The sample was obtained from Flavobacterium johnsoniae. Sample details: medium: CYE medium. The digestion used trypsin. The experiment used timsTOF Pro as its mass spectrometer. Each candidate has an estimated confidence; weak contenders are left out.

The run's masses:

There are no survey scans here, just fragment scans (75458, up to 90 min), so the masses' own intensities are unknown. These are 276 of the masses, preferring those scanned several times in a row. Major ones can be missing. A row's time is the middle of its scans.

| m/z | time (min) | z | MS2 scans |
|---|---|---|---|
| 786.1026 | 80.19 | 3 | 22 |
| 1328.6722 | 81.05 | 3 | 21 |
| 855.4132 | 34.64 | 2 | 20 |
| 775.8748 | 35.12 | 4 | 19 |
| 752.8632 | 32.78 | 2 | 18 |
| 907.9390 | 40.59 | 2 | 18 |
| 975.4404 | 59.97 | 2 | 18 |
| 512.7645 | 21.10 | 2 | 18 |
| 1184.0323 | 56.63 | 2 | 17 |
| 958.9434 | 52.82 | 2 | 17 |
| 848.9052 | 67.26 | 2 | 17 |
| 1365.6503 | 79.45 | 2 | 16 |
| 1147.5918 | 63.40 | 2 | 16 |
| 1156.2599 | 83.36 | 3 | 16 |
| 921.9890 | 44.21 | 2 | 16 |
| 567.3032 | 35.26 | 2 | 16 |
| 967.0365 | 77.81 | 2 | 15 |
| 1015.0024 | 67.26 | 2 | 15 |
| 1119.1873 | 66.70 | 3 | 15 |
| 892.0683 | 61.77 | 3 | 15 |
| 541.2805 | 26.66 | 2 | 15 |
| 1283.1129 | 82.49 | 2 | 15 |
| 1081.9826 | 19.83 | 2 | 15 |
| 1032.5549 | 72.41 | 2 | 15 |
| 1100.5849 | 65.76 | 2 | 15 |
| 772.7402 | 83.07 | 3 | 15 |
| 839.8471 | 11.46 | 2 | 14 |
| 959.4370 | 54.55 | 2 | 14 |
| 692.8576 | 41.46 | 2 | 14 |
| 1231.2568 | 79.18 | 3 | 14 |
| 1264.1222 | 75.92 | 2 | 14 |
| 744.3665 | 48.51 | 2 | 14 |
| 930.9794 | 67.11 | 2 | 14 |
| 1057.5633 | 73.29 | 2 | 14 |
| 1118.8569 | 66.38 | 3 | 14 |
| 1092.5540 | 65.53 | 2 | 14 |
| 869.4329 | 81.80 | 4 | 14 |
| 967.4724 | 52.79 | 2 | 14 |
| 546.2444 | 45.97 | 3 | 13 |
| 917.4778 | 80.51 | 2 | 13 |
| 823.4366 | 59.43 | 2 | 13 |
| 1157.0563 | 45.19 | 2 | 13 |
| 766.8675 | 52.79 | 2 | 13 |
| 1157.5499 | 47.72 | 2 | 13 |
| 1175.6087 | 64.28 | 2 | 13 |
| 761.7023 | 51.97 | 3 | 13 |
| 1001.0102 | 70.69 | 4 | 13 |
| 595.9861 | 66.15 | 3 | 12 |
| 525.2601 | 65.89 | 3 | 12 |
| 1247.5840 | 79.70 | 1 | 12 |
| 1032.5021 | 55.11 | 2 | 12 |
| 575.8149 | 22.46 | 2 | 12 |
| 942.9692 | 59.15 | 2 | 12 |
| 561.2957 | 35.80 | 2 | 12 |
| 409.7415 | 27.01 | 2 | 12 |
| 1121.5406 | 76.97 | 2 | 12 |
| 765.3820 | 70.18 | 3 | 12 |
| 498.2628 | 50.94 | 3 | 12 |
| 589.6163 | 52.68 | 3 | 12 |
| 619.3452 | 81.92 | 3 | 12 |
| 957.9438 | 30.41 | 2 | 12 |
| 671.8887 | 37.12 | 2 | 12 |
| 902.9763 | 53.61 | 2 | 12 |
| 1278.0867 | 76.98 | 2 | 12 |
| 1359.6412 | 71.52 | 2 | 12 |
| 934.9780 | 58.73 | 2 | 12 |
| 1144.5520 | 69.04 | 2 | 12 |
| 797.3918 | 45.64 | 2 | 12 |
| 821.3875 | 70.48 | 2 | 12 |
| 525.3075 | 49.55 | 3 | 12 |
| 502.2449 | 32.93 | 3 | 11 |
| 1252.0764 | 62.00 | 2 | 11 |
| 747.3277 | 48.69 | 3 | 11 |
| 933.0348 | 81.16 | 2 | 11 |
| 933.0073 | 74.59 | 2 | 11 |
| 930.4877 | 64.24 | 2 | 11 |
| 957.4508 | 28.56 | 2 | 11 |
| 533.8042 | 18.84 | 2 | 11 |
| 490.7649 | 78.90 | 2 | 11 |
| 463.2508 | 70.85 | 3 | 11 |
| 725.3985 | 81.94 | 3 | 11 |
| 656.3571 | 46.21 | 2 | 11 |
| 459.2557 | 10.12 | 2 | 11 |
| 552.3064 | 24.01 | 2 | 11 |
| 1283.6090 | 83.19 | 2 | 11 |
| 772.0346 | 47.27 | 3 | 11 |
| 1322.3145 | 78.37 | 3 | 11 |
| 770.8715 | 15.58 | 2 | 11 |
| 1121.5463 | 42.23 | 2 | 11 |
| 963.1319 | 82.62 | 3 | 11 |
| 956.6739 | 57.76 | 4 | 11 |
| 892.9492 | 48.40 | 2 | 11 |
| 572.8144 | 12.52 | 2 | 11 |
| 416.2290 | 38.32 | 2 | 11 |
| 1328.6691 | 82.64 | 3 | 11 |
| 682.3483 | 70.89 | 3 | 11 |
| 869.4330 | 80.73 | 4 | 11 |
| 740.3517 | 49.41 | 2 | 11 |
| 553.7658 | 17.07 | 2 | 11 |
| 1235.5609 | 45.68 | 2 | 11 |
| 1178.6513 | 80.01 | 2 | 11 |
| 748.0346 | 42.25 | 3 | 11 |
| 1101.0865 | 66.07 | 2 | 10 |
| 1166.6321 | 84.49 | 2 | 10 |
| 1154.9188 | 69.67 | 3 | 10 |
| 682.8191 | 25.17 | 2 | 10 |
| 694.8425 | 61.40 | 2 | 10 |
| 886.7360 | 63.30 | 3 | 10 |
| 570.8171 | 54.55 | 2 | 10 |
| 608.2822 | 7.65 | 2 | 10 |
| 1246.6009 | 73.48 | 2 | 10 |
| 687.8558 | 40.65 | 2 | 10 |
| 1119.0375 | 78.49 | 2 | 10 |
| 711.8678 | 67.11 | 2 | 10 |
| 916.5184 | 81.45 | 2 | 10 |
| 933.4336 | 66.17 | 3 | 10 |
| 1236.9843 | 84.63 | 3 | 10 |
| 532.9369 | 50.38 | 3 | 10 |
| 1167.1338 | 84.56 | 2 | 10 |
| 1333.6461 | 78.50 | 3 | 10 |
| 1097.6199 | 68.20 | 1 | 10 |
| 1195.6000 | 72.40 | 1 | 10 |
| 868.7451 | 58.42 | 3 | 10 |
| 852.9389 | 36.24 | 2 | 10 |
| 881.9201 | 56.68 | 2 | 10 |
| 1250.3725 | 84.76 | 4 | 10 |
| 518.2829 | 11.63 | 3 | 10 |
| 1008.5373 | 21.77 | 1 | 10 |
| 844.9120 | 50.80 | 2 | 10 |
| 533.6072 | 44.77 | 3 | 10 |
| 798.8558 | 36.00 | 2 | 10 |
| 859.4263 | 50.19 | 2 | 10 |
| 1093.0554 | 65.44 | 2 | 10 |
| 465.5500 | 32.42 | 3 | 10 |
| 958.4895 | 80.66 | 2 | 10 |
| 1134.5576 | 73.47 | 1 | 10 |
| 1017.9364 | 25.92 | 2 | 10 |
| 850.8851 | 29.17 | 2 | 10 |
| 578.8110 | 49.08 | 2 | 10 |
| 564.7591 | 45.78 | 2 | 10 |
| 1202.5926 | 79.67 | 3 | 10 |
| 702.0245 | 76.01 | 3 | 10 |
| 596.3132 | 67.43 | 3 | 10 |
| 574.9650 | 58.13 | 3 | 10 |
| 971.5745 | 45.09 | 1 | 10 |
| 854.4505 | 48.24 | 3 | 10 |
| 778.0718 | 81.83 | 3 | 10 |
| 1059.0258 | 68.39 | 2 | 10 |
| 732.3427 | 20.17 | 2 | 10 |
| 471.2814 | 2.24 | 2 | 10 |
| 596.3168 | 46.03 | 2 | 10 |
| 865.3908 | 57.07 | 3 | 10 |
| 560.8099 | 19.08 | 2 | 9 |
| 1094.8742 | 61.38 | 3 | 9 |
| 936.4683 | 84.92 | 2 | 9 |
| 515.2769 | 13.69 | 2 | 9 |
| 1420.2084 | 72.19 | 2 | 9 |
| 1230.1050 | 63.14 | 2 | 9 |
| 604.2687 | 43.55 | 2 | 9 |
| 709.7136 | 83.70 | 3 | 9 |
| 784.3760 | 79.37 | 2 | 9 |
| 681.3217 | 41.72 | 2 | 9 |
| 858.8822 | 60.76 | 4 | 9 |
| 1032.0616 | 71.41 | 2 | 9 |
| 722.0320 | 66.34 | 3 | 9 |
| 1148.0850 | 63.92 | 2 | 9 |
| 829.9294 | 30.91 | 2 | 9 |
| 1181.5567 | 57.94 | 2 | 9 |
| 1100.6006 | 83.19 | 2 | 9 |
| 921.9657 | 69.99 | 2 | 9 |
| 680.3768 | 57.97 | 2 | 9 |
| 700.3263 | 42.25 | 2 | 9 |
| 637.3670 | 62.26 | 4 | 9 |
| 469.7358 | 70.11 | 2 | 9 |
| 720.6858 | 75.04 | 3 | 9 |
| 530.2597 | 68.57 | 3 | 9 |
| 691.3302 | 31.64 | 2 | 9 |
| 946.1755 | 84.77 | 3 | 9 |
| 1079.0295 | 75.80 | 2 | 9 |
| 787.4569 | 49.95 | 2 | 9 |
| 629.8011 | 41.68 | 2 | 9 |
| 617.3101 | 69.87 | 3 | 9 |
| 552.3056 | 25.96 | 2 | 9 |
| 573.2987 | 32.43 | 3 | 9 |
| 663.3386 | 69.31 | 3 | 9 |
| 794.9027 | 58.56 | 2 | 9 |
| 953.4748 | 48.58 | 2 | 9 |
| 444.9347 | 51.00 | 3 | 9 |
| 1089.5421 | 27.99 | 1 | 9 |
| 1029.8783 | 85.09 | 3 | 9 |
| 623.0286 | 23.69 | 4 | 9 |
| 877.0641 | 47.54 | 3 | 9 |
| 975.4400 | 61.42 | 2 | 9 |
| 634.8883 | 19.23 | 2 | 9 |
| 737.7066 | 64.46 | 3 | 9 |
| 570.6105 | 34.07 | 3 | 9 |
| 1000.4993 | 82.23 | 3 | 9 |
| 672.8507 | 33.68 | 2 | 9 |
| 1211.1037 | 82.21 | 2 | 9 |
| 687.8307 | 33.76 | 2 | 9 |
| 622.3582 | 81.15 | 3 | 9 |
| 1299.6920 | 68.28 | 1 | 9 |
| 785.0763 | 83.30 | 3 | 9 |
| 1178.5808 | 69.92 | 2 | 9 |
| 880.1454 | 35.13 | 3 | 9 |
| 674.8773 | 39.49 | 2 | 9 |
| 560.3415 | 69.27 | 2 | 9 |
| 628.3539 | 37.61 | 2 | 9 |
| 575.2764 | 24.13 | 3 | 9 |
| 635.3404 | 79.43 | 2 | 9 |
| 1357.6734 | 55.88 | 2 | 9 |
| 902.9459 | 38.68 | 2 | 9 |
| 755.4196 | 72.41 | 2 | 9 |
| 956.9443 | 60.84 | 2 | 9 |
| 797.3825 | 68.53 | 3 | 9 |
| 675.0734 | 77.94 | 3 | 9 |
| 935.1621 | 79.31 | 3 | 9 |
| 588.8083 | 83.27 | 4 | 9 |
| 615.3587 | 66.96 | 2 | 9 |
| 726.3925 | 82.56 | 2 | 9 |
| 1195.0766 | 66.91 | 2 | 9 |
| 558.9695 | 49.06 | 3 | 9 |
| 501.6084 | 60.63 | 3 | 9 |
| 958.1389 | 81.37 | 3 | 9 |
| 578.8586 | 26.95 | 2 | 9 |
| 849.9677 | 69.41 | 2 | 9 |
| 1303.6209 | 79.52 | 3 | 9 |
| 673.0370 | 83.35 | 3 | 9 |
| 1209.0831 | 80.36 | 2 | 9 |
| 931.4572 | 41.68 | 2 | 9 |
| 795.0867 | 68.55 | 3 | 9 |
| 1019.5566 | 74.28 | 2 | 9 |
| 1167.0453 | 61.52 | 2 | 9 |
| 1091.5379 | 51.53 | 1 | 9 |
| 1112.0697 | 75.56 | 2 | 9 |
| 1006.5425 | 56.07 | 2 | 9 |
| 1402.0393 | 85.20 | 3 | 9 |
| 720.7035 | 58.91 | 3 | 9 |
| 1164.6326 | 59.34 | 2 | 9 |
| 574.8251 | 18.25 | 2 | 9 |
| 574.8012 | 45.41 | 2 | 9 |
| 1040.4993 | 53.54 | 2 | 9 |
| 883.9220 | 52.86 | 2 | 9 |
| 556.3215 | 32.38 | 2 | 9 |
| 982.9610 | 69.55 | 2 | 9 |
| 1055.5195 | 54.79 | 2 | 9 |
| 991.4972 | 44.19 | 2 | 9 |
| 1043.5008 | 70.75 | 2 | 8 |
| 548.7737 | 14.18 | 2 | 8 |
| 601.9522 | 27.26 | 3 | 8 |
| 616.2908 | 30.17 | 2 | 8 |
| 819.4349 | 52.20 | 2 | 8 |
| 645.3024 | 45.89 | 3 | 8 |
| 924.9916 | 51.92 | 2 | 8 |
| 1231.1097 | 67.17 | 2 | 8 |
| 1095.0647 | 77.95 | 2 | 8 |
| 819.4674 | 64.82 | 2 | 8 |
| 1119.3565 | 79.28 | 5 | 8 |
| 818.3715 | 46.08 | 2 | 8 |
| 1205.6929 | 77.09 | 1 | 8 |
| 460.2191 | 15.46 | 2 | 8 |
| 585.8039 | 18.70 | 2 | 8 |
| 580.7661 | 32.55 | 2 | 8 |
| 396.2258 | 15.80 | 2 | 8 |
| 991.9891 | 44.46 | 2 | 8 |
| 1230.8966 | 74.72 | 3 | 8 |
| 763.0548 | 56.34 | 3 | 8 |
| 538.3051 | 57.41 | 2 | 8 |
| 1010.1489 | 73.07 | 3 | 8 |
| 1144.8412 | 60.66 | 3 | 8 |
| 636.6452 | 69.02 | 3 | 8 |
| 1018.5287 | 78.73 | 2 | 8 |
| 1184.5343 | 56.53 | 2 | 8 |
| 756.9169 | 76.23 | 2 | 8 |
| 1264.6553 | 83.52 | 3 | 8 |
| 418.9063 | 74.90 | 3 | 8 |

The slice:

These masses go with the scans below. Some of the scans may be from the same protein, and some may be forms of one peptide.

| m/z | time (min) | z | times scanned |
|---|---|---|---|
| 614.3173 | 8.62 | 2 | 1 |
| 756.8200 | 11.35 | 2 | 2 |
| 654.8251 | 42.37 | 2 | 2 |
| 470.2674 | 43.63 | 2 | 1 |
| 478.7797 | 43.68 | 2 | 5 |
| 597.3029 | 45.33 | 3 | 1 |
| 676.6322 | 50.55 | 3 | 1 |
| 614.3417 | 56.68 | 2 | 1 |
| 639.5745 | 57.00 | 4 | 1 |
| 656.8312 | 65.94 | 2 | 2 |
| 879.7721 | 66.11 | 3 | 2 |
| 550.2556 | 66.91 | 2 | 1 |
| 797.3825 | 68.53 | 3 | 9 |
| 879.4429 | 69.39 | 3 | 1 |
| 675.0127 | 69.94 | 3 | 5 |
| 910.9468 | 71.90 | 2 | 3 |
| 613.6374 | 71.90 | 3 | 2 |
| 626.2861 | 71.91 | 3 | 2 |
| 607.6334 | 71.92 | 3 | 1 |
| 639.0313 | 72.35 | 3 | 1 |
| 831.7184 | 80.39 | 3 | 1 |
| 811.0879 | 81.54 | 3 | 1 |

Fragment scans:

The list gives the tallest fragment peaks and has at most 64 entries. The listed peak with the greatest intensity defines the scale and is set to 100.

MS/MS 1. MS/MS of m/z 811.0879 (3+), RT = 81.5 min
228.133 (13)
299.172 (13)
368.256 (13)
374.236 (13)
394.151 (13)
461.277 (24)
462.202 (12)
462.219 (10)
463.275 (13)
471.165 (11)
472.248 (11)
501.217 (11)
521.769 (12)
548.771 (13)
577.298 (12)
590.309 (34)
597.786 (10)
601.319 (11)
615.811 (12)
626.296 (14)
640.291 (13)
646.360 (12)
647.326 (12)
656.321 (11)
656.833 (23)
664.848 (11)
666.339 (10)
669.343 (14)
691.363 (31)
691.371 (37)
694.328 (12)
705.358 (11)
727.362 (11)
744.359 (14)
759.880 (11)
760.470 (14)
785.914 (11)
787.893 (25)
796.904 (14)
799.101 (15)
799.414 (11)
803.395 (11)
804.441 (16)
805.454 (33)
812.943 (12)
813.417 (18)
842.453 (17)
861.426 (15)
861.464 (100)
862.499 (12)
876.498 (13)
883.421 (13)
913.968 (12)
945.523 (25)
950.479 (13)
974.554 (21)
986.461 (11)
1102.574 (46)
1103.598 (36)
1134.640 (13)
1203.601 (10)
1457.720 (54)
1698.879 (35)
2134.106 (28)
Fragment ions: [(374.236, "y4"), (461.277, "y5"), (590.309, "y6"), (691.363, "y7"), (804.441, "y8"), (861.464, "y9"), (974.554, "y10"), (1103.598, "y11"), (1102.574, "y22++"), (228.133, "b2"), (299.172, "b3"), (664.848, "b13++"), (1457.720, "b14"), (785.914, "b15++"), (656.321, "b13-NH3++")]
Shortlist:
- NLAEDGEKLASTVELGLTESLGGK [0.90]

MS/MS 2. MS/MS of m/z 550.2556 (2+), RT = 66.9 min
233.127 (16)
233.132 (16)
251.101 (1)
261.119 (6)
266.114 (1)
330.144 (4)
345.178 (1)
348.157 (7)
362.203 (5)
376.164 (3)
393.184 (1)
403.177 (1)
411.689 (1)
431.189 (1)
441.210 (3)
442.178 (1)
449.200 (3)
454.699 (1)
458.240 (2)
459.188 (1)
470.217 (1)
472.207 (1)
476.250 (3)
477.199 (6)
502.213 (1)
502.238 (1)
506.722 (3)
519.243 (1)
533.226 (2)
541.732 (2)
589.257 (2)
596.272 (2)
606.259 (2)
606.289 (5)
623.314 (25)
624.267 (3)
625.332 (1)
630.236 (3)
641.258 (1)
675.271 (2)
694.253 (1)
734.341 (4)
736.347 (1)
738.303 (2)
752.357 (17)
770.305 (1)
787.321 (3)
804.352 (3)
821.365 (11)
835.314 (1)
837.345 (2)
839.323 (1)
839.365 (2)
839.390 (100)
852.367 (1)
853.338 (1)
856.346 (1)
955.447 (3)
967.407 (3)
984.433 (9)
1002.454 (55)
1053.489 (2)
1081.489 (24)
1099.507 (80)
Fragment ions: [(362.203, "y3"), (476.250, "y4"), (623.314, "y5"), (752.357, "y6"), (839.390, "y7"), (1002.454, "y8"), (261.119, "b2"), (348.157, "b3"), (477.199, "b4"), (624.267, "b5"), (738.303, "b6"), (345.178, "y3-NH3"), (458.240, "y4-H2O"), (606.289, "y5-NH3"), (734.341, "y6-H2O"), (411.689, "y7-NH3++"), (984.433, "y8-H2O"), (330.144, "b3-H2O"), (459.188, "b4-H2O"), (606.259, "b5-H2O"), (835.314, "b7-NH3"), (233.127, "a2"), (596.272, "a5"), (1099.507, "prec"), (251.101, "int. YS"), (376.164, "int. FNN")]
Shortlist:
- PYSEFNNTK [0.99]

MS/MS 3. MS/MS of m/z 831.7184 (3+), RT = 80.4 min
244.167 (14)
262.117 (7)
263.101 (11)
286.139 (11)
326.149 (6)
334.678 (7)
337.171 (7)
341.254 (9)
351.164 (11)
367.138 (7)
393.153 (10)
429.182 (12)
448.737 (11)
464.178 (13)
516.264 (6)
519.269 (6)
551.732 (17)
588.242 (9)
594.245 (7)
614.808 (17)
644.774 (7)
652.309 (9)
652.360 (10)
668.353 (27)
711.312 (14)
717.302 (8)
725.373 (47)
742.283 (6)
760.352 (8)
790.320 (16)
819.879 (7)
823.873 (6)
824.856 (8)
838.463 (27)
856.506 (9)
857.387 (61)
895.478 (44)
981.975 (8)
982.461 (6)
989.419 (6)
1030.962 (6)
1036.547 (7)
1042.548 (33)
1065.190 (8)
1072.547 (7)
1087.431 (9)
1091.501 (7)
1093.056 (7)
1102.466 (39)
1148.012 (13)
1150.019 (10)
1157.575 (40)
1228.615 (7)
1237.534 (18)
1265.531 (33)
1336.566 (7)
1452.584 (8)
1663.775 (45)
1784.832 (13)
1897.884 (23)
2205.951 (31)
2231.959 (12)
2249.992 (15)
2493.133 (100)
Fragment ions: [(244.167, "y2"), (668.353, "y5"), (334.678, "y5++"), (725.373, "y6"), (838.463, "y7"), (895.478, "y8"), (1042.548, "y9"), (1157.575, "y10"), (1228.615, "y11"), (614.808, "y11++"), (1897.884, "y16"), (1030.962, "y17++"), (1148.012, "y19++"), (286.139, "b3"), (857.387, "b7"), (1102.466, "b9"), (1265.531, "b10"), (1336.566, "b11"), (2249.992, "b19"), (2231.959, "b19-H2O"), (1237.534, "a10"), (2493.133, "prec"), (262.117, "int. NF"), (263.101, "int. DF"), (464.178, "int. NYAD")]
Shortlist:
- TPSFYNFMNYADFGLGTWHPK [0.99]

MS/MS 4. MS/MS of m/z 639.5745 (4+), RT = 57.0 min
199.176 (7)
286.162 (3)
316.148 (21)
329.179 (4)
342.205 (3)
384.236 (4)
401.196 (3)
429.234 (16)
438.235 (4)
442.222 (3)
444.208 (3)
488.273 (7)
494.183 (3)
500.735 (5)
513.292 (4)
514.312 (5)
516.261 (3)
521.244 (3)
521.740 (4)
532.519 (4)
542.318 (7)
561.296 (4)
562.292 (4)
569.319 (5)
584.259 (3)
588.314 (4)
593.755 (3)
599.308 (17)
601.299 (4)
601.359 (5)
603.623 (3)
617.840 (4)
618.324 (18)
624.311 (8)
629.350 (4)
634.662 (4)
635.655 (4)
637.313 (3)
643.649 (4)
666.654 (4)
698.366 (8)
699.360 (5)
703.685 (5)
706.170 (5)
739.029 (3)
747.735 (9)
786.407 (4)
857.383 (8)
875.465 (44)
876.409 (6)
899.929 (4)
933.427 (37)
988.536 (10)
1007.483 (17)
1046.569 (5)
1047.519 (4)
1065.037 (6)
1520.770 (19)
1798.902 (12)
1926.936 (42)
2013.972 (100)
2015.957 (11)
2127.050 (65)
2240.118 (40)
Fragment ions: [(569.319, "y4"), (698.366, "y5"), (513.292, "y8++"), (1520.770, "y12"), (1798.902, "y14"), (899.929, "y14++"), (1926.936, "y16"), (2013.972, "y17"), (1007.483, "y17++"), (2127.050, "y18"), (2240.118, "y19"), (316.148, "b3"), (429.234, "b4"), (542.318, "b5"), (629.350, "b6"), (601.359, "a6"), (342.205, "int. DII")]
Shortlist:
- SDIILSGADYQHTETLLEKEHR [0.90]

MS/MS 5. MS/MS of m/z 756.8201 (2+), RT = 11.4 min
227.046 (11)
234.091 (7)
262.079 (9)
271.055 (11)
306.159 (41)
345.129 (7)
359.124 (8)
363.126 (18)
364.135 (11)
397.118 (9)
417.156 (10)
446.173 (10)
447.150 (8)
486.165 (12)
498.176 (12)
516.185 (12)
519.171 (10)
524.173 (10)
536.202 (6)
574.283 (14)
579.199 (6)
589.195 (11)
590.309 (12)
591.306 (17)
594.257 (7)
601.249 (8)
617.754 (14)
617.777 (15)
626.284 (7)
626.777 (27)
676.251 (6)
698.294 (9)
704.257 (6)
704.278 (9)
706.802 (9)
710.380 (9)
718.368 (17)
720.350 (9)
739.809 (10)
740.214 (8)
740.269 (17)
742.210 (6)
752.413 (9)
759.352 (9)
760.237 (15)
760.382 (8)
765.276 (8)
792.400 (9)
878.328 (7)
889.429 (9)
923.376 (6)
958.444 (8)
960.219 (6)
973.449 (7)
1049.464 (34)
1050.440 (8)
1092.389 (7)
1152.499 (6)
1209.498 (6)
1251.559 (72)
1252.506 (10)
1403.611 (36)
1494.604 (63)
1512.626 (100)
Fragment ions: [(306.159, "y2"), (590.309, "y5"), (718.368, "y6"), (889.429, "y8"), (1049.464, "y9"), (1251.559, "y11"), (626.284, "y11++"), (446.173, "b4-H2O"), (234.091, "a2")]
Shortlist:
- TC[Carbamidomethyl]TTC[Carbamidomethyl]NGQGQVMR [0.99]

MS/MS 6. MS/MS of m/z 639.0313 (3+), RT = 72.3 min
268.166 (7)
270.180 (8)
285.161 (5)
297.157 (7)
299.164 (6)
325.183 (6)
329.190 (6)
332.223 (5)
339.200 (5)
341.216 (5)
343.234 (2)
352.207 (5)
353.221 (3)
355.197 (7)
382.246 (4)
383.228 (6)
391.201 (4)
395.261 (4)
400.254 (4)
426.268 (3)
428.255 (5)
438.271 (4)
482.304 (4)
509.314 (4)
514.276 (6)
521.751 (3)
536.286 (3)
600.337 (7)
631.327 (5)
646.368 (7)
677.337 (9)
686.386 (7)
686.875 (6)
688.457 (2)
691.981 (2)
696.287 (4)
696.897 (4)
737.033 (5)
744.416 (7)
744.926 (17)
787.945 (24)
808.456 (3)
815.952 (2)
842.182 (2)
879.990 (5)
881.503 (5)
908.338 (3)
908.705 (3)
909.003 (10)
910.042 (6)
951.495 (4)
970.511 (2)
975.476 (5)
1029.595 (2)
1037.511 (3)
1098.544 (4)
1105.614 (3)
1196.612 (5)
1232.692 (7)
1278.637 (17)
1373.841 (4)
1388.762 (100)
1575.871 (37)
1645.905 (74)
Fragment ions: [(1105.614, "y9"), (646.368, "y11++"), (1388.762, "y12"), (744.416, "y13++"), (787.945, "y14++"), (1645.905, "y15"), (879.990, "y16++"), (270.180, "b3"), (341.216, "b4"), (428.255, "b5"), (514.276, "y4-NH3"), (677.337, "y5-NH3"), (686.386, "y12-NH3++"), (509.314, "b6-H2O"), (400.254, "a5"), (355.197, "int. ASVP"), (383.228, "int. SVPV")]
Shortlist:
- VGLASVPVSLNAIYAERR [0.90]

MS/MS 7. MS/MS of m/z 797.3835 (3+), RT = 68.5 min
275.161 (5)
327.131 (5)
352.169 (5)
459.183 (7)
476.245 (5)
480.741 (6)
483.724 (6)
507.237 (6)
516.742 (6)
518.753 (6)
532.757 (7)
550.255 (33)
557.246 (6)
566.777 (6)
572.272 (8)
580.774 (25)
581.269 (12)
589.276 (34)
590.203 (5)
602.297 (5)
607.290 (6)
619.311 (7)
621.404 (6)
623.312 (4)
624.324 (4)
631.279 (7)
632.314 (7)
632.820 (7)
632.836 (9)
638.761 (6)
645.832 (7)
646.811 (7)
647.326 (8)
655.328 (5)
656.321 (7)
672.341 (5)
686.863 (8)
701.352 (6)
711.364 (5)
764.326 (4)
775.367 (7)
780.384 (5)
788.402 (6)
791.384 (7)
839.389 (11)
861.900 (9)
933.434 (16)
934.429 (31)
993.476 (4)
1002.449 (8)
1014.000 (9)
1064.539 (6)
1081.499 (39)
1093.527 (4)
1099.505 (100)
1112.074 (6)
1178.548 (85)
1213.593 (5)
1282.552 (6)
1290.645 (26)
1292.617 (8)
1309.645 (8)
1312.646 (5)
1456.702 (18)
Relative to scan 2, this peptide measures about 1290.63 Da heavier. The peaks in common include scan 2's y4, y5, y7 and y8.
Fragment ions: [(476.245, "y4"), (623.312, "y5"), (839.389, "y7"), (1002.449, "y8"), (1099.505, "y9"), (550.255, "y9++"), (1309.645, "y11"), (655.328, "y11++"), (1456.702, "y12"), (1093.527, "y19++"), (619.311, "b6"), (934.429, "b9"), (1081.499, "b10"), (1178.548, "b11"), (1292.617, "y11-NH3"), (646.811, "y11-NH3++"), (602.297, "b6-NH3"), (580.774, "b11-H2O++"), (581.269, "b11-NH3++"), (791.384, "prec-H2O+++")]
Shortlist:
- GFTANKN[Deamidated]EAFPIPYSEFNNTK [0.55]
- GFTAN[Deamidated]KNEAFPIPYSEFNNTK [0.30]
Localization is not certain.

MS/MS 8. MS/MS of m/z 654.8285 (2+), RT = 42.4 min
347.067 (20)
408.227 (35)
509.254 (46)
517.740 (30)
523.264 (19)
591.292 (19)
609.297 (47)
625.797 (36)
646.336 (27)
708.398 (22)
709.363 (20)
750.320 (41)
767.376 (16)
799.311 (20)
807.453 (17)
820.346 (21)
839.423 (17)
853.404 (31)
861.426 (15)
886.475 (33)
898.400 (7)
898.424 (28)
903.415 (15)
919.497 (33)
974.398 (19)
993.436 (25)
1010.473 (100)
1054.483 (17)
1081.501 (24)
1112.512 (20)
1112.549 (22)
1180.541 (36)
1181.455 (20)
Fragment ions: [(408.227, "y3"), (609.297, "y5"), (839.423, "y7"), (1010.473, "y9"), (591.292, "y5-H2O"), (993.436, "y9-NH3")]
Shortlist:
- GQINGMVSNFNK [0.90]

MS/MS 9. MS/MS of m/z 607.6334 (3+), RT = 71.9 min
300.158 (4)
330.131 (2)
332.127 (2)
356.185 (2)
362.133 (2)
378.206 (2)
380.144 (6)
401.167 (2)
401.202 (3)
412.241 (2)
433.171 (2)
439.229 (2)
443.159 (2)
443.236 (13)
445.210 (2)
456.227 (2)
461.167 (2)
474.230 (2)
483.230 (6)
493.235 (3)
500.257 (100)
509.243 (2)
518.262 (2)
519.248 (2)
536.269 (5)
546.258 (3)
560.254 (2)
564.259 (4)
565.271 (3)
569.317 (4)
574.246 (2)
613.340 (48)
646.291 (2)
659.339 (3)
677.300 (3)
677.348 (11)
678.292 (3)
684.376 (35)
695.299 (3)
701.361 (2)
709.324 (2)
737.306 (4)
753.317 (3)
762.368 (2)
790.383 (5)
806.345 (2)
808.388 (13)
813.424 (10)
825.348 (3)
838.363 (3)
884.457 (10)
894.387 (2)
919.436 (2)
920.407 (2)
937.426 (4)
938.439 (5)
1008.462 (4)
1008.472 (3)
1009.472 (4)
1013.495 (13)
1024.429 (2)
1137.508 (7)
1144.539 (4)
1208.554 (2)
Fragment ions: [(443.236, "y5"), (500.257, "y6"), (613.340, "y7"), (684.376, "y8"), (813.424, "y9"), (884.457, "y10"), (1013.495, "y11"), (1144.539, "y12"), (300.158, "b3"), (401.202, "b4"), (564.259, "b5"), (677.348, "b6"), (808.388, "b7"), (937.426, "b8"), (1008.472, "b9"), (1137.508, "b10"), (1208.554, "b11"), (483.230, "y6-NH3"), (546.258, "b5-H2O"), (659.339, "b6-H2O"), (790.383, "b7-H2O"), (536.269, "a5"), (330.131, "int. EAE"), (332.127, "int. MEA"), (362.133, "int. DTY-H2O"), (380.144, "int. DTY"), (401.167, "int. EAEA"), (445.210, "int. LMEA"), (461.167, "int. MEAE"), (509.243, "int. TYLM")]
Shortlist:
- LADTYLMEAEALGGT[Dehydrated]GAR [0.85]

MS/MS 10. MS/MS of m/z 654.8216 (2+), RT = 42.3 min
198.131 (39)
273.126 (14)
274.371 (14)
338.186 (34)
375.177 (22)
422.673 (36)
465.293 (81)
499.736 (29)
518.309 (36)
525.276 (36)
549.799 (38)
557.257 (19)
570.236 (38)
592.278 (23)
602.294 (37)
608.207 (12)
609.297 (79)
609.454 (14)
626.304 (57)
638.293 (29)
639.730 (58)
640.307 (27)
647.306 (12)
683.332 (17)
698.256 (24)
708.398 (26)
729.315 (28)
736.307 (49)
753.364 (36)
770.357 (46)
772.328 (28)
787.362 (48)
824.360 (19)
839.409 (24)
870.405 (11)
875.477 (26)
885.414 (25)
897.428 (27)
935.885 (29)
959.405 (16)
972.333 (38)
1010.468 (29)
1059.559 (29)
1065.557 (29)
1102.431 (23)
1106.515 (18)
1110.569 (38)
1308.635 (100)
Same precursor as scan 8 and at about the same time. The peaks in common include scan 8's y5, y7 and y9.
Fragment ions: [(609.297, "y5"), (839.409, "y7"), (1010.468, "y9"), (626.304, "y11++"), (787.362, "b8"), (592.278, "y5-NH3"), (1106.515, "y10-NH3"), (683.332, "b7-NH3"), (770.357, "b8-NH3"), (1308.635, "prec")]
Shortlist:
- GQINGMVSNFNK [0.90]

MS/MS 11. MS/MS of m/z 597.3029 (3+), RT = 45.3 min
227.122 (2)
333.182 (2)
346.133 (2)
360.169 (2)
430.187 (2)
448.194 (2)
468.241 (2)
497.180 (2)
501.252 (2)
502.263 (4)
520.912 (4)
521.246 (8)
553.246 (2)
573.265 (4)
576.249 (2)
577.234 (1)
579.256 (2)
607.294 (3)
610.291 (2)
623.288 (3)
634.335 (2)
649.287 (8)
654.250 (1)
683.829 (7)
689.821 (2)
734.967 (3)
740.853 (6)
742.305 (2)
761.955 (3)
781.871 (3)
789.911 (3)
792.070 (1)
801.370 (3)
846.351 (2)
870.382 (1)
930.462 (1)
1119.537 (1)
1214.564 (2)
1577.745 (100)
Fragment ions: [(333.182, "y3"), (502.263, "y9++"), (610.291, "y11++"), (683.829, "y12++"), (740.853, "y13++"), (1577.745, "y14"), (430.187, "y4-H2O")]
Shortlist:
- IVPNFTDKNLAEDGEK [0.90]

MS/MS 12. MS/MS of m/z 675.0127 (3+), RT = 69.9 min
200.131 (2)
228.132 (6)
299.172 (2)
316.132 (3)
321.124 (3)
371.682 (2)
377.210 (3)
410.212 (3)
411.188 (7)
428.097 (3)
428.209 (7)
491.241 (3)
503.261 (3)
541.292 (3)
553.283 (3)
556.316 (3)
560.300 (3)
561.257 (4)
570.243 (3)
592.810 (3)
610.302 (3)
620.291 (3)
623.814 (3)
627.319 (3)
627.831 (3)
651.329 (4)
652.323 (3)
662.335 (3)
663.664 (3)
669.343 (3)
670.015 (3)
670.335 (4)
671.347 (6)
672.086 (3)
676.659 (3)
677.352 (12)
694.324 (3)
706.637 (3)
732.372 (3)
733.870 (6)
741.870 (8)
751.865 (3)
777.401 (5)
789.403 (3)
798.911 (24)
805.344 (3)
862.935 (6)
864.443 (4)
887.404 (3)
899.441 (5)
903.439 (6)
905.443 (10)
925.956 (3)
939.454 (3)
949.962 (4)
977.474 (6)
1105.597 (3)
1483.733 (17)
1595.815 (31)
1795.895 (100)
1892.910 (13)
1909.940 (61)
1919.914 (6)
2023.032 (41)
Fragment ions: [(377.210, "y3"), (777.401, "y7"), (977.474, "y9"), (553.283, "y10++"), (677.352, "y12++"), (741.870, "y13++"), (1595.815, "y14"), (862.935, "y15++"), (1795.895, "y16"), (1909.940, "y17"), (228.132, "b2"), (299.172, "b3"), (428.209, "b4"), (541.292, "b5"), (670.335, "b6"), (623.814, "b11++"), (560.300, "y5-NH3"), (789.403, "y14-H2O++"), (1892.910, "y17-NH3"), (411.188, "b4-NH3"), (652.323, "b6-H2O"), (669.343, "prec-NH3+++"), (2023.032, "prec")]
Shortlist:
- INAEIETFKAEAESLTEK [0.99]

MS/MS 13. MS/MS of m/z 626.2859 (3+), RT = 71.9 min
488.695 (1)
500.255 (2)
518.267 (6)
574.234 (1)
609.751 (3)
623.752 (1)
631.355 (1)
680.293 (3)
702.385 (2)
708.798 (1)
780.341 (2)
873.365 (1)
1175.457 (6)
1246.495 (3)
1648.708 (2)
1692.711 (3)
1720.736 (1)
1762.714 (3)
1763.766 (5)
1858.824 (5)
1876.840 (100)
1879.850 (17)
Fragment ions: [(518.267, "y6"), (631.355, "y7"), (702.385, "y8"), (1692.711, "y16"), (1763.766, "y17"), (1175.457, "b10"), (1246.495, "b11"), (500.255, "y6-H2O"), (780.341, "y15-H2O++"), (873.365, "y17-H2O++"), (1876.840, "prec")]
Shortlist:
- LADTYLMEAEALGGTGAR with a calcium ion in place of two protons (+37.947 Da) (unlocalised) [0.40]

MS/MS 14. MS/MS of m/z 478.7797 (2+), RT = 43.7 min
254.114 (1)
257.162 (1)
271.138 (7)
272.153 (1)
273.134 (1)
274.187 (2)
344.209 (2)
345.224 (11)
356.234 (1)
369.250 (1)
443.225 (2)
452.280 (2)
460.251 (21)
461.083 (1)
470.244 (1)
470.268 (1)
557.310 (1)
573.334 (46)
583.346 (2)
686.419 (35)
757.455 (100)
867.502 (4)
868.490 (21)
Fragment ions: [(274.187, "y2"), (345.224, "y3"), (460.251, "y4"), (573.334, "y5"), (686.419, "y6"), (757.455, "y7"), (271.138, "b3"), (257.162, "y2-NH3"), (443.225, "y4-NH3"), (867.502, "y8-H2O"), (868.490, "y8-NH3"), (254.114, "b3-NH3"), (470.268, "prec-NH3++")]
Shortlist:
- AQALLDAVR [0.99]

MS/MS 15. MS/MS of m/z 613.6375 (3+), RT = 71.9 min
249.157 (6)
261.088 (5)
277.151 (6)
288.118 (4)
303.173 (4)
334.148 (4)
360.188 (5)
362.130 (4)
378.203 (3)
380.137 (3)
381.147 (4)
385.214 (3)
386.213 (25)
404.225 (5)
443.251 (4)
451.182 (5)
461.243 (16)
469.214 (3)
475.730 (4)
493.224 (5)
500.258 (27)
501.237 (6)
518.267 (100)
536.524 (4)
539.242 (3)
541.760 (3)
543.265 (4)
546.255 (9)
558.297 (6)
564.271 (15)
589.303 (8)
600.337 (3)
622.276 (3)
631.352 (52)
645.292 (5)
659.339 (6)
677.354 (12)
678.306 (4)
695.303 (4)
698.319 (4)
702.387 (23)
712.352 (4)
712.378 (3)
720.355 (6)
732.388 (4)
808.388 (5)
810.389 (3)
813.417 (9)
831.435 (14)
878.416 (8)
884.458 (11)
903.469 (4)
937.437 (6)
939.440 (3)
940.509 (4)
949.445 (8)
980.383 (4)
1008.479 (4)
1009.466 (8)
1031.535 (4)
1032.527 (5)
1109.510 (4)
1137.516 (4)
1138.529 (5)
Against scan 9, the neutral mass is about 18.01 Da heavier. Shared peaks include that scan's b5, b6, b7, b8, b9 and b10. Shifted by that mass: scan 9's y5 to 461.243, y6 to 518.267, y7 to 631.352, y8 to 702.387, y9 to 831.435.
Fragment ions: [(303.173, "y3"), (404.225, "y4"), (461.243, "y5"), (518.267, "y6"), (631.352, "y7"), (702.387, "y8"), (831.435, "y9"), (564.271, "b5"), (677.354, "b6"), (808.388, "b7"), (937.437, "b8"), (1008.479, "b9"), (1137.516, "b10"), (386.213, "y4-H2O"), (500.258, "y6-H2O"), (501.237, "y6-NH3"), (813.417, "y9-H2O"), (884.458, "y10-H2O"), (546.255, "b5-H2O"), (659.339, "b6-H2O"), (288.118, "int. ADT"), (378.203, "int. TYL"), (451.182, "int. ADTY")]
Shortlist:
- LADTYLMEAEALGGTGAR [0.99]

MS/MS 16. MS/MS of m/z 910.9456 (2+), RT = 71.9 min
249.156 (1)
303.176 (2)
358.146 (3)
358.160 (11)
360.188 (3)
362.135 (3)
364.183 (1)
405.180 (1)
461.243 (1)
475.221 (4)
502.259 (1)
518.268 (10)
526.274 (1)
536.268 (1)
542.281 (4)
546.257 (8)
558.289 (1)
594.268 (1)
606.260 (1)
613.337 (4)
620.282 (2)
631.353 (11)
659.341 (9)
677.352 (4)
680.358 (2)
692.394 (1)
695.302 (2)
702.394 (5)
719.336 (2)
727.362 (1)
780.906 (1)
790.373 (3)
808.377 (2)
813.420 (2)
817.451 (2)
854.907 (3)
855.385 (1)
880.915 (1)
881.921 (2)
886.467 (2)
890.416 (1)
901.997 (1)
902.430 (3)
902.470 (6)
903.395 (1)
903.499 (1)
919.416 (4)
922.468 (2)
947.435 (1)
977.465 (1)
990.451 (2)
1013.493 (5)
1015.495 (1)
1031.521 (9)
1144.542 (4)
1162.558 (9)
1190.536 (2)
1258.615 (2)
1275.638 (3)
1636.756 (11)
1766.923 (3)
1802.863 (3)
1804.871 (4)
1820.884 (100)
Relative to scan 15, the neutral mass is about 18.01 Da lighter. Recurring here: that scan's y3, y5, y6, y7 and y8. Moved by the same mass: scan 15's b5 to 546.257, b6 to 659.341, b7 to 790.373, b8 to 919.416, b9 to 990.451.
Fragment ions: [(303.176, "y3"), (461.243, "y5"), (518.268, "y6"), (631.353, "y7"), (702.394, "y8"), (902.470, "y10"), (1031.521, "y11"), (1162.558, "y12"), (1275.638, "y13"), (1636.756, "y16"), (546.257, "b5"), (659.341, "b6"), (790.373, "b7"), (919.416, "b8"), (990.451, "b9"), (1190.536, "b11"), (613.337, "y7-H2O"), (813.420, "y9-H2O"), (1013.493, "y11-H2O"), (1144.542, "y12-H2O"), (1258.615, "y13-NH3"), (902.430, "prec-NH3++"), (1820.884, "prec"), (362.135, "int. DT[Dehydrated]Y"), (475.221, "int. DT[Dehydrated]YL")]
Shortlist:
- LADT[Dehydrated]YLMEAEALGGTGAR [0.60]
- LAD[Dehydrated]TYLMEAEALGGTGAR [0.30]
Localization is not certain.

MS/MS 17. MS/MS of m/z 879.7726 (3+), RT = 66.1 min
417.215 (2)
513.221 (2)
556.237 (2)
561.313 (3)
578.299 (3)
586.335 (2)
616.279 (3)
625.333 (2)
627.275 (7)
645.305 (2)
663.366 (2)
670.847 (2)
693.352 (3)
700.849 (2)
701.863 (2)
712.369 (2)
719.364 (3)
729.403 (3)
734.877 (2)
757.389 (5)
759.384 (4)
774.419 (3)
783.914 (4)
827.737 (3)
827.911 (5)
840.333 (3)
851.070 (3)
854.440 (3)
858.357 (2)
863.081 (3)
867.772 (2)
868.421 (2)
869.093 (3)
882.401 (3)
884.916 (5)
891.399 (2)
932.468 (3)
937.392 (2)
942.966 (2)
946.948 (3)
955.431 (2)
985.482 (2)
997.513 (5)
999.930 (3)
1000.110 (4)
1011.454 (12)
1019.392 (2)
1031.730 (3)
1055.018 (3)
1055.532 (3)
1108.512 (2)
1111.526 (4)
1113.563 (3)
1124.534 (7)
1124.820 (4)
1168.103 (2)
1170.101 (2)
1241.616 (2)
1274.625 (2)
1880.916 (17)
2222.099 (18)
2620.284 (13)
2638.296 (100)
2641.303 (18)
Fragment ions: [(1011.454, "y9"), (1124.534, "y10"), (719.364, "y13++"), (1880.916, "y17"), (997.513, "y18++"), (2222.099, "y20"), (1111.526, "y20++"), (1168.103, "y21++"), (757.389, "b8"), (985.482, "b10"), (693.352, "b14++"), (1274.625, "y24-H2O++"), (513.221, "b6-NH3"), (627.275, "b7-NH3")]
Shortlist:
- ASGSLNNILDTNKGQIN[Deamidated]GMVSNFNK [0.60]
- ASGSLNNILDTNKGQINGMVSNFN[Deamidated]K [0.10]
- ASGSLNNILDTNKGQINGMVSN[Deamidated]FNK [0.10]
Localization is not certain.

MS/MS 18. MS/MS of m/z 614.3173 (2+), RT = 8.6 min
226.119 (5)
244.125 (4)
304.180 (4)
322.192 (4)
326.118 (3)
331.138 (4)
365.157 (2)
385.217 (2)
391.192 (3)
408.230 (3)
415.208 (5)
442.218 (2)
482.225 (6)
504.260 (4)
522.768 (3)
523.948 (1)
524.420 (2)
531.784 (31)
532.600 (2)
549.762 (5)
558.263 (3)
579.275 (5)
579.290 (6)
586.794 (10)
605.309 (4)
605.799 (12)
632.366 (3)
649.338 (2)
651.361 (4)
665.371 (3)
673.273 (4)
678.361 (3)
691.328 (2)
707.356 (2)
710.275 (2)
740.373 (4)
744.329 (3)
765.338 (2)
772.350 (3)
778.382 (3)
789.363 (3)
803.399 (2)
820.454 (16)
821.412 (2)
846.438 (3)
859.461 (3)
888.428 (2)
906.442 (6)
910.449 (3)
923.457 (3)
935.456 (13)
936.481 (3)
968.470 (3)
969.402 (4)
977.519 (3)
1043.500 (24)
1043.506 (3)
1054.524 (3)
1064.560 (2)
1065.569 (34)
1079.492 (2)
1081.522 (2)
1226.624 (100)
Fragment ions: [(408.230, "y3"), (579.290, "y5"), (707.356, "y6"), (778.382, "y7"), (906.442, "y8"), (1043.500, "y9"), (322.192, "b3"), (649.338, "b6"), (1081.522, "b10"), (244.125, "y2-NH3"), (391.192, "y3-NH3"), (304.180, "b3-H2O"), (504.260, "b5-NH3"), (605.309, "prec-H2O++"), (605.799, "prec-NH3++")]
Shortlist:
- IAHQAQGNFNK [0.99]

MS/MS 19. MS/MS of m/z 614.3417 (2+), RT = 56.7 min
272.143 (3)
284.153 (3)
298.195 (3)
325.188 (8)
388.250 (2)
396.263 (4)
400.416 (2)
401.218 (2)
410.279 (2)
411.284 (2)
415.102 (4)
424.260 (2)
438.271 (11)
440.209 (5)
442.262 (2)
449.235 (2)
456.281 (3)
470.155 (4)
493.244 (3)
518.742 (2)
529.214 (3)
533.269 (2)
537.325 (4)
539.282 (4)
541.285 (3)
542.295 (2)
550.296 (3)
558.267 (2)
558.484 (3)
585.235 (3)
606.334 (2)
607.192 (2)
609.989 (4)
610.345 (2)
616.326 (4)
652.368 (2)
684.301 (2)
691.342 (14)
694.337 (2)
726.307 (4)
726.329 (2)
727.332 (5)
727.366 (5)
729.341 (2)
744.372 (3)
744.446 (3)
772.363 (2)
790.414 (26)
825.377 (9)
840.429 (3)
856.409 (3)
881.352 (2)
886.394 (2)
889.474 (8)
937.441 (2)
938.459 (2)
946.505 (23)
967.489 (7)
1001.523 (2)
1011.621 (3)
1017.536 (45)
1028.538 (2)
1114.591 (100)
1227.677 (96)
Fragment ions: [(388.250, "y3"), (691.342, "y6"), (790.414, "y7"), (889.474, "y8"), (946.505, "y9"), (1017.536, "y10"), (1114.591, "y11"), (438.271, "b5"), (652.368, "b7"), (840.429, "b9"), (410.279, "a5"), (1227.677, "prec"), (325.188, "int. PAGV"), (539.282, "int. PAGVVD")]
Shortlist:
- IPAGVVDGMQLK [0.99]

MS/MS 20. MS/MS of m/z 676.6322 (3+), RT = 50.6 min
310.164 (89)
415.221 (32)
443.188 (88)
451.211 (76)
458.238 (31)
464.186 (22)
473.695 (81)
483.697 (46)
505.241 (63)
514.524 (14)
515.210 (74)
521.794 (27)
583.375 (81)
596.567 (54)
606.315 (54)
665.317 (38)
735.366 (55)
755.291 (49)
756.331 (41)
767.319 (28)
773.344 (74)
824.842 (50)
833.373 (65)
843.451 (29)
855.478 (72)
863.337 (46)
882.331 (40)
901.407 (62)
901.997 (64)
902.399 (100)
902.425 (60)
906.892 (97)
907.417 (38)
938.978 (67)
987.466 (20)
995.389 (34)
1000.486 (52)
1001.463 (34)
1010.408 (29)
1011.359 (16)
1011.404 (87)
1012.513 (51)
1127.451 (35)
Fragment ions: [(773.344, "y6"), (901.407, "y7"), (451.211, "y7++"), (1000.486, "y8"), (767.319, "b12++"), (756.331, "y6-NH3"), (863.337, "b7-H2O"), (1010.408, "b8-H2O"), (1011.404, "b8-NH3"), (505.241, "int. KNDF")]
Shortlist:
- ESFC[Carbamidomethyl]KNDFVQDYNAYK [0.85]

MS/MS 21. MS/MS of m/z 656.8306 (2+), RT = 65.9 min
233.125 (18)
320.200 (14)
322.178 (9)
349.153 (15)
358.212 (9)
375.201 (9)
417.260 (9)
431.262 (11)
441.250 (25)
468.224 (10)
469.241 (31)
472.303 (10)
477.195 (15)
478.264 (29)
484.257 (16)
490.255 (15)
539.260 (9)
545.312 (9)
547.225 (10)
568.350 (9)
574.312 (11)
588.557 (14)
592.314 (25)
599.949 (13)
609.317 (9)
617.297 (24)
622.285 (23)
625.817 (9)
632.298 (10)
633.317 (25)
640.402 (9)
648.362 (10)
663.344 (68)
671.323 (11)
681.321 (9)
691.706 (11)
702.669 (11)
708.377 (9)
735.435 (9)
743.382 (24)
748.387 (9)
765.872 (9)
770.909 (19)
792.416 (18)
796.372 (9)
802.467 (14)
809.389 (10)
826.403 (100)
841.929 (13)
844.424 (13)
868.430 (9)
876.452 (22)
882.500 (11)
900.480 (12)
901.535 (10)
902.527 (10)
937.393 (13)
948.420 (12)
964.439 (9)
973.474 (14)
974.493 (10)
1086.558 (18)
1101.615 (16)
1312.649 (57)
Fragment ions: [(478.264, "y4"), (663.344, "y6"), (826.403, "y7"), (973.474, "y8"), (1086.558, "y9"), (322.178, "b3-H2O"), (469.241, "b4-H2O"), (1312.649, "prec"), (358.212, "int. PLF"), (592.314, "int. PLFYA")]
Shortlist:
- EPLFYANFPSK [0.99]

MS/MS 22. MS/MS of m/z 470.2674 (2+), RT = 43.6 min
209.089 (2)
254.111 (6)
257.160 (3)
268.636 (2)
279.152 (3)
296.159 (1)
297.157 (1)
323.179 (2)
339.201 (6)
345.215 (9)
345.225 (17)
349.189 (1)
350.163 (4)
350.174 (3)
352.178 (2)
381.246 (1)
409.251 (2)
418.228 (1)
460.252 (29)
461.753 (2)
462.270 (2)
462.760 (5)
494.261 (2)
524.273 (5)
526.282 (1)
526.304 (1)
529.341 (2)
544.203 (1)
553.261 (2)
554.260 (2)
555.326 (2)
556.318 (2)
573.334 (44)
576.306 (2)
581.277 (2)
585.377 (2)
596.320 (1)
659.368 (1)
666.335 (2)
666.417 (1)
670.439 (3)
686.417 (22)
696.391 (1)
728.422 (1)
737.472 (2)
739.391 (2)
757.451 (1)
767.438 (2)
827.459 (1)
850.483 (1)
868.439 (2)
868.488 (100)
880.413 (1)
Against scan 14, this peptide measures about 17.02 Da lighter. Recurring here: that scan's y3, y4, y5, y6 and y7. Shifted by that mass: that scan's b3 to 254.111.
Fragment ions: [(345.225, "y3"), (460.252, "y4"), (573.334, "y5"), (686.417, "y6"), (757.451, "y7"), (868.488, "y8"), (254.111, "b3"), (666.335, "b7"), (257.160, "y2-NH3"), (555.326, "y5-H2O"), (556.318, "y5-NH3"), (850.483, "y8-H2O"), (349.189, "b4-H2O"), (350.174, "b4-NH3"), (462.270, "b5-H2O"), (461.753, "prec-NH3++"), (296.159, "int. Q[Ammonia-loss]AL")]
Shortlist:
- AQ[Ammonia-loss]ALLDAVR [0.75]

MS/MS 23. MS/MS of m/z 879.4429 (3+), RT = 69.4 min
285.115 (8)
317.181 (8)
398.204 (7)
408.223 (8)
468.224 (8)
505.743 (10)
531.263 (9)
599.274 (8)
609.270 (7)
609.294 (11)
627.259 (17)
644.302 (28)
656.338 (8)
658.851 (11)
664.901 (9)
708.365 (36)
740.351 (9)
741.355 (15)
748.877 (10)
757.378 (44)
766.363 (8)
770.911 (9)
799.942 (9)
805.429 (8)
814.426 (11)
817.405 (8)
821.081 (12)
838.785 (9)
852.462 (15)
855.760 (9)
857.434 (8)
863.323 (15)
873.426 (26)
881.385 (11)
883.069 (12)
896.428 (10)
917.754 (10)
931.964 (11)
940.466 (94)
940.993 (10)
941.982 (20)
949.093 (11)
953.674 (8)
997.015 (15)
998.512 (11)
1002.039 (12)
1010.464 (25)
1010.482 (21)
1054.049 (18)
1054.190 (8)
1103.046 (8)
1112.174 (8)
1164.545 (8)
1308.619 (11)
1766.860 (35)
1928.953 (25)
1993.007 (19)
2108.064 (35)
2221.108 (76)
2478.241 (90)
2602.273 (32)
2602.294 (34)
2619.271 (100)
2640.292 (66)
Relative to scan 8, the neutral mass is about 1327.66 Da heavier. Shared peaks include scan 8's y3, y5 and y9.
Fragment ions: [(408.223, "y3"), (609.294, "y5"), (708.365, "y6"), (896.428, "y8"), (1010.464, "y9"), (505.743, "y9++"), (1308.619, "y12"), (1766.860, "y16"), (940.466, "y17++"), (1993.007, "y18"), (997.015, "y18++"), (1054.049, "y19++"), (2221.108, "y20"), (2478.241, "y23"), (855.760, "y24+++"), (644.302, "b7"), (757.378, "b8"), (1928.953, "b19"), (817.405, "y15-H2O++"), (931.964, "y17-NH3++"), (285.115, "b4-H2O"), (398.204, "b5-H2O"), (740.351, "b8-NH3"), (852.462, "b9-H2O"), (656.338, "b13-NH3++"), (748.877, "b15-NH3++"), (873.426, "prec-H2O+++")]
Shortlist:
- ASGSLNNILDTNKGQINGMVSNFNK [0.99]

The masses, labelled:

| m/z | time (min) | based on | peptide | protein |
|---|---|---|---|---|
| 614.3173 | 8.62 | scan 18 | IAHQAQGNFNK | DNA polymerase-3 subunit delta (A0A1M5RIQ4) |
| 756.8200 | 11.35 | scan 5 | TC[Carbamidomethyl]TTC[Carbamidomethyl]NGQGQVMR | dnaJ |
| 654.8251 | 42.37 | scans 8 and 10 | GQINGMVSNFNK | Phospholipid/cholesterol/gamma-HCH transport system substrate-binding protein (A0A1M5IDS1) |
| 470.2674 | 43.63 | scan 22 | AQ[Ammonia-loss]ALLDAVR (uncertain) | Starch-binding associating with outer membrane (A0A1M5GES7), if the peptide is right |
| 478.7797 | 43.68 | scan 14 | AQALLDAVR | Starch-binding associating with outer membrane (A0A1M5GES7) |
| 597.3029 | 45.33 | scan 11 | IVPNFTDKNLAEDGEK | Phospholipid/cholesterol/gamma-HCH transport system substrate-binding protein (A0A1M5IDS1) |
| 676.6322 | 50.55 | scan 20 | ESFC[Carbamidomethyl]KNDFVQDYNAYK | Phytoene dehydrogenase-related protein (A5FNX2) |
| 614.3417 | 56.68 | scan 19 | IPAGVVDGMQLK | dnaJ |
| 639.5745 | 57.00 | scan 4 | SDIILSGADYQHTETLLEKEHR | Phytoene dehydrogenase-related protein (A5FNX2) |
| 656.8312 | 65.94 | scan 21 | EPLFYANFPSK | Phytoene dehydrogenase-related protein (A5FNX2) |
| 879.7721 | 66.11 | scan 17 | ASGSLNNILDTNKGQIN[Deamidated]GMVSNFNK (site uncertain) | Phospholipid/cholesterol/gamma-HCH transport system substrate-binding protein (A0A1M5IDS1) |
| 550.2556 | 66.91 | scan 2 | PYSEFNNTK | Starch-binding associating with outer membrane (A0A1M5GES7) |
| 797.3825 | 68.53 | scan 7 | GFTANKN[Deamidated]EAFPIPYSEFNNTK (site uncertain) | Starch-binding associating with outer membrane (A0A1M5GES7) |
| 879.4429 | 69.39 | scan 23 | ASGSLNNILDTNKGQINGMVSNFNK | Phospholipid/cholesterol/gamma-HCH transport system substrate-binding protein (A0A1M5IDS1) |
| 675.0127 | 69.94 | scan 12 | INAEIETFKAEAESLTEK | Histone H1 (A0A1J7BNQ1) |
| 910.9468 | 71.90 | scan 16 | LADT[Dehydrated]YLMEAEALGGTGAR (site uncertain) | Starch-binding associating with outer membrane (A0A1M5GES7) |
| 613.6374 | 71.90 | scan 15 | LADTYLMEAEALGGTGAR | Starch-binding associating with outer membrane (A0A1M5GES7) |
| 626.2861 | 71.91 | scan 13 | LADTYLMEAEALGGTGAR, carrying a calcium ion in place of two protons (+37.947 Da) at an undetermined site (only a guess) | Starch-binding associating with outer membrane (A0A1M5GES7), if the peptide is right |
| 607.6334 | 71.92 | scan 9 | LADTYLMEAEALGGT[Dehydrated]GAR | Starch-binding associating with outer membrane (A0A1M5GES7) |
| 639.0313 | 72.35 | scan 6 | VGLASVPVSLNAIYAERR | Starch-binding associating with outer membrane (A0A1M5GES7) |
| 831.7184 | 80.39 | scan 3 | TPSFYNFMNYADFGLGTWHPK | Phytoene dehydrogenase-related protein (A5FNX2) |
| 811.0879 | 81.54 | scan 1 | NLAEDGEKLASTVELGLTESLGGK | Phospholipid/cholesterol/gamma-HCH transport system substrate-binding protein (A0A1M5IDS1) |

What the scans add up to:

- Scans 1, 8, 10, 11, 17 and 23: 4 peptides of Phospholipid/cholesterol/gamma-HCH transport system substrate-binding protein (SAMN05444388_10254, A0A1M5IDS1). These scans cover residues 110-141 and 192-216 of its 321 residues.
- Scans 2, 6, 7, 9, 14, 15 and 16: 5 peptides of Starch-binding associating with outer membrane (SAMN05444388_101373, A0A1M5GES7). These scans cover residues 411-437, 440-457 and 484-504 of its 511 residues. Scans 13 and 22 may belong here too.
- Scans 3, 4, 20 and 21: 4 peptides of Phytoene dehydrogenase-related protein (Fjoh_0057, A5FNX2). These scans cover residues 198-218, 267-288, 345-355 and 412-427 of its 488 residues.
- Scans 5 and 19: 2 peptides of Chaperone protein DnaJ (dnaJ, A5F9S3). These scans cover residues 154-166 and 214-225 of its 368 residues.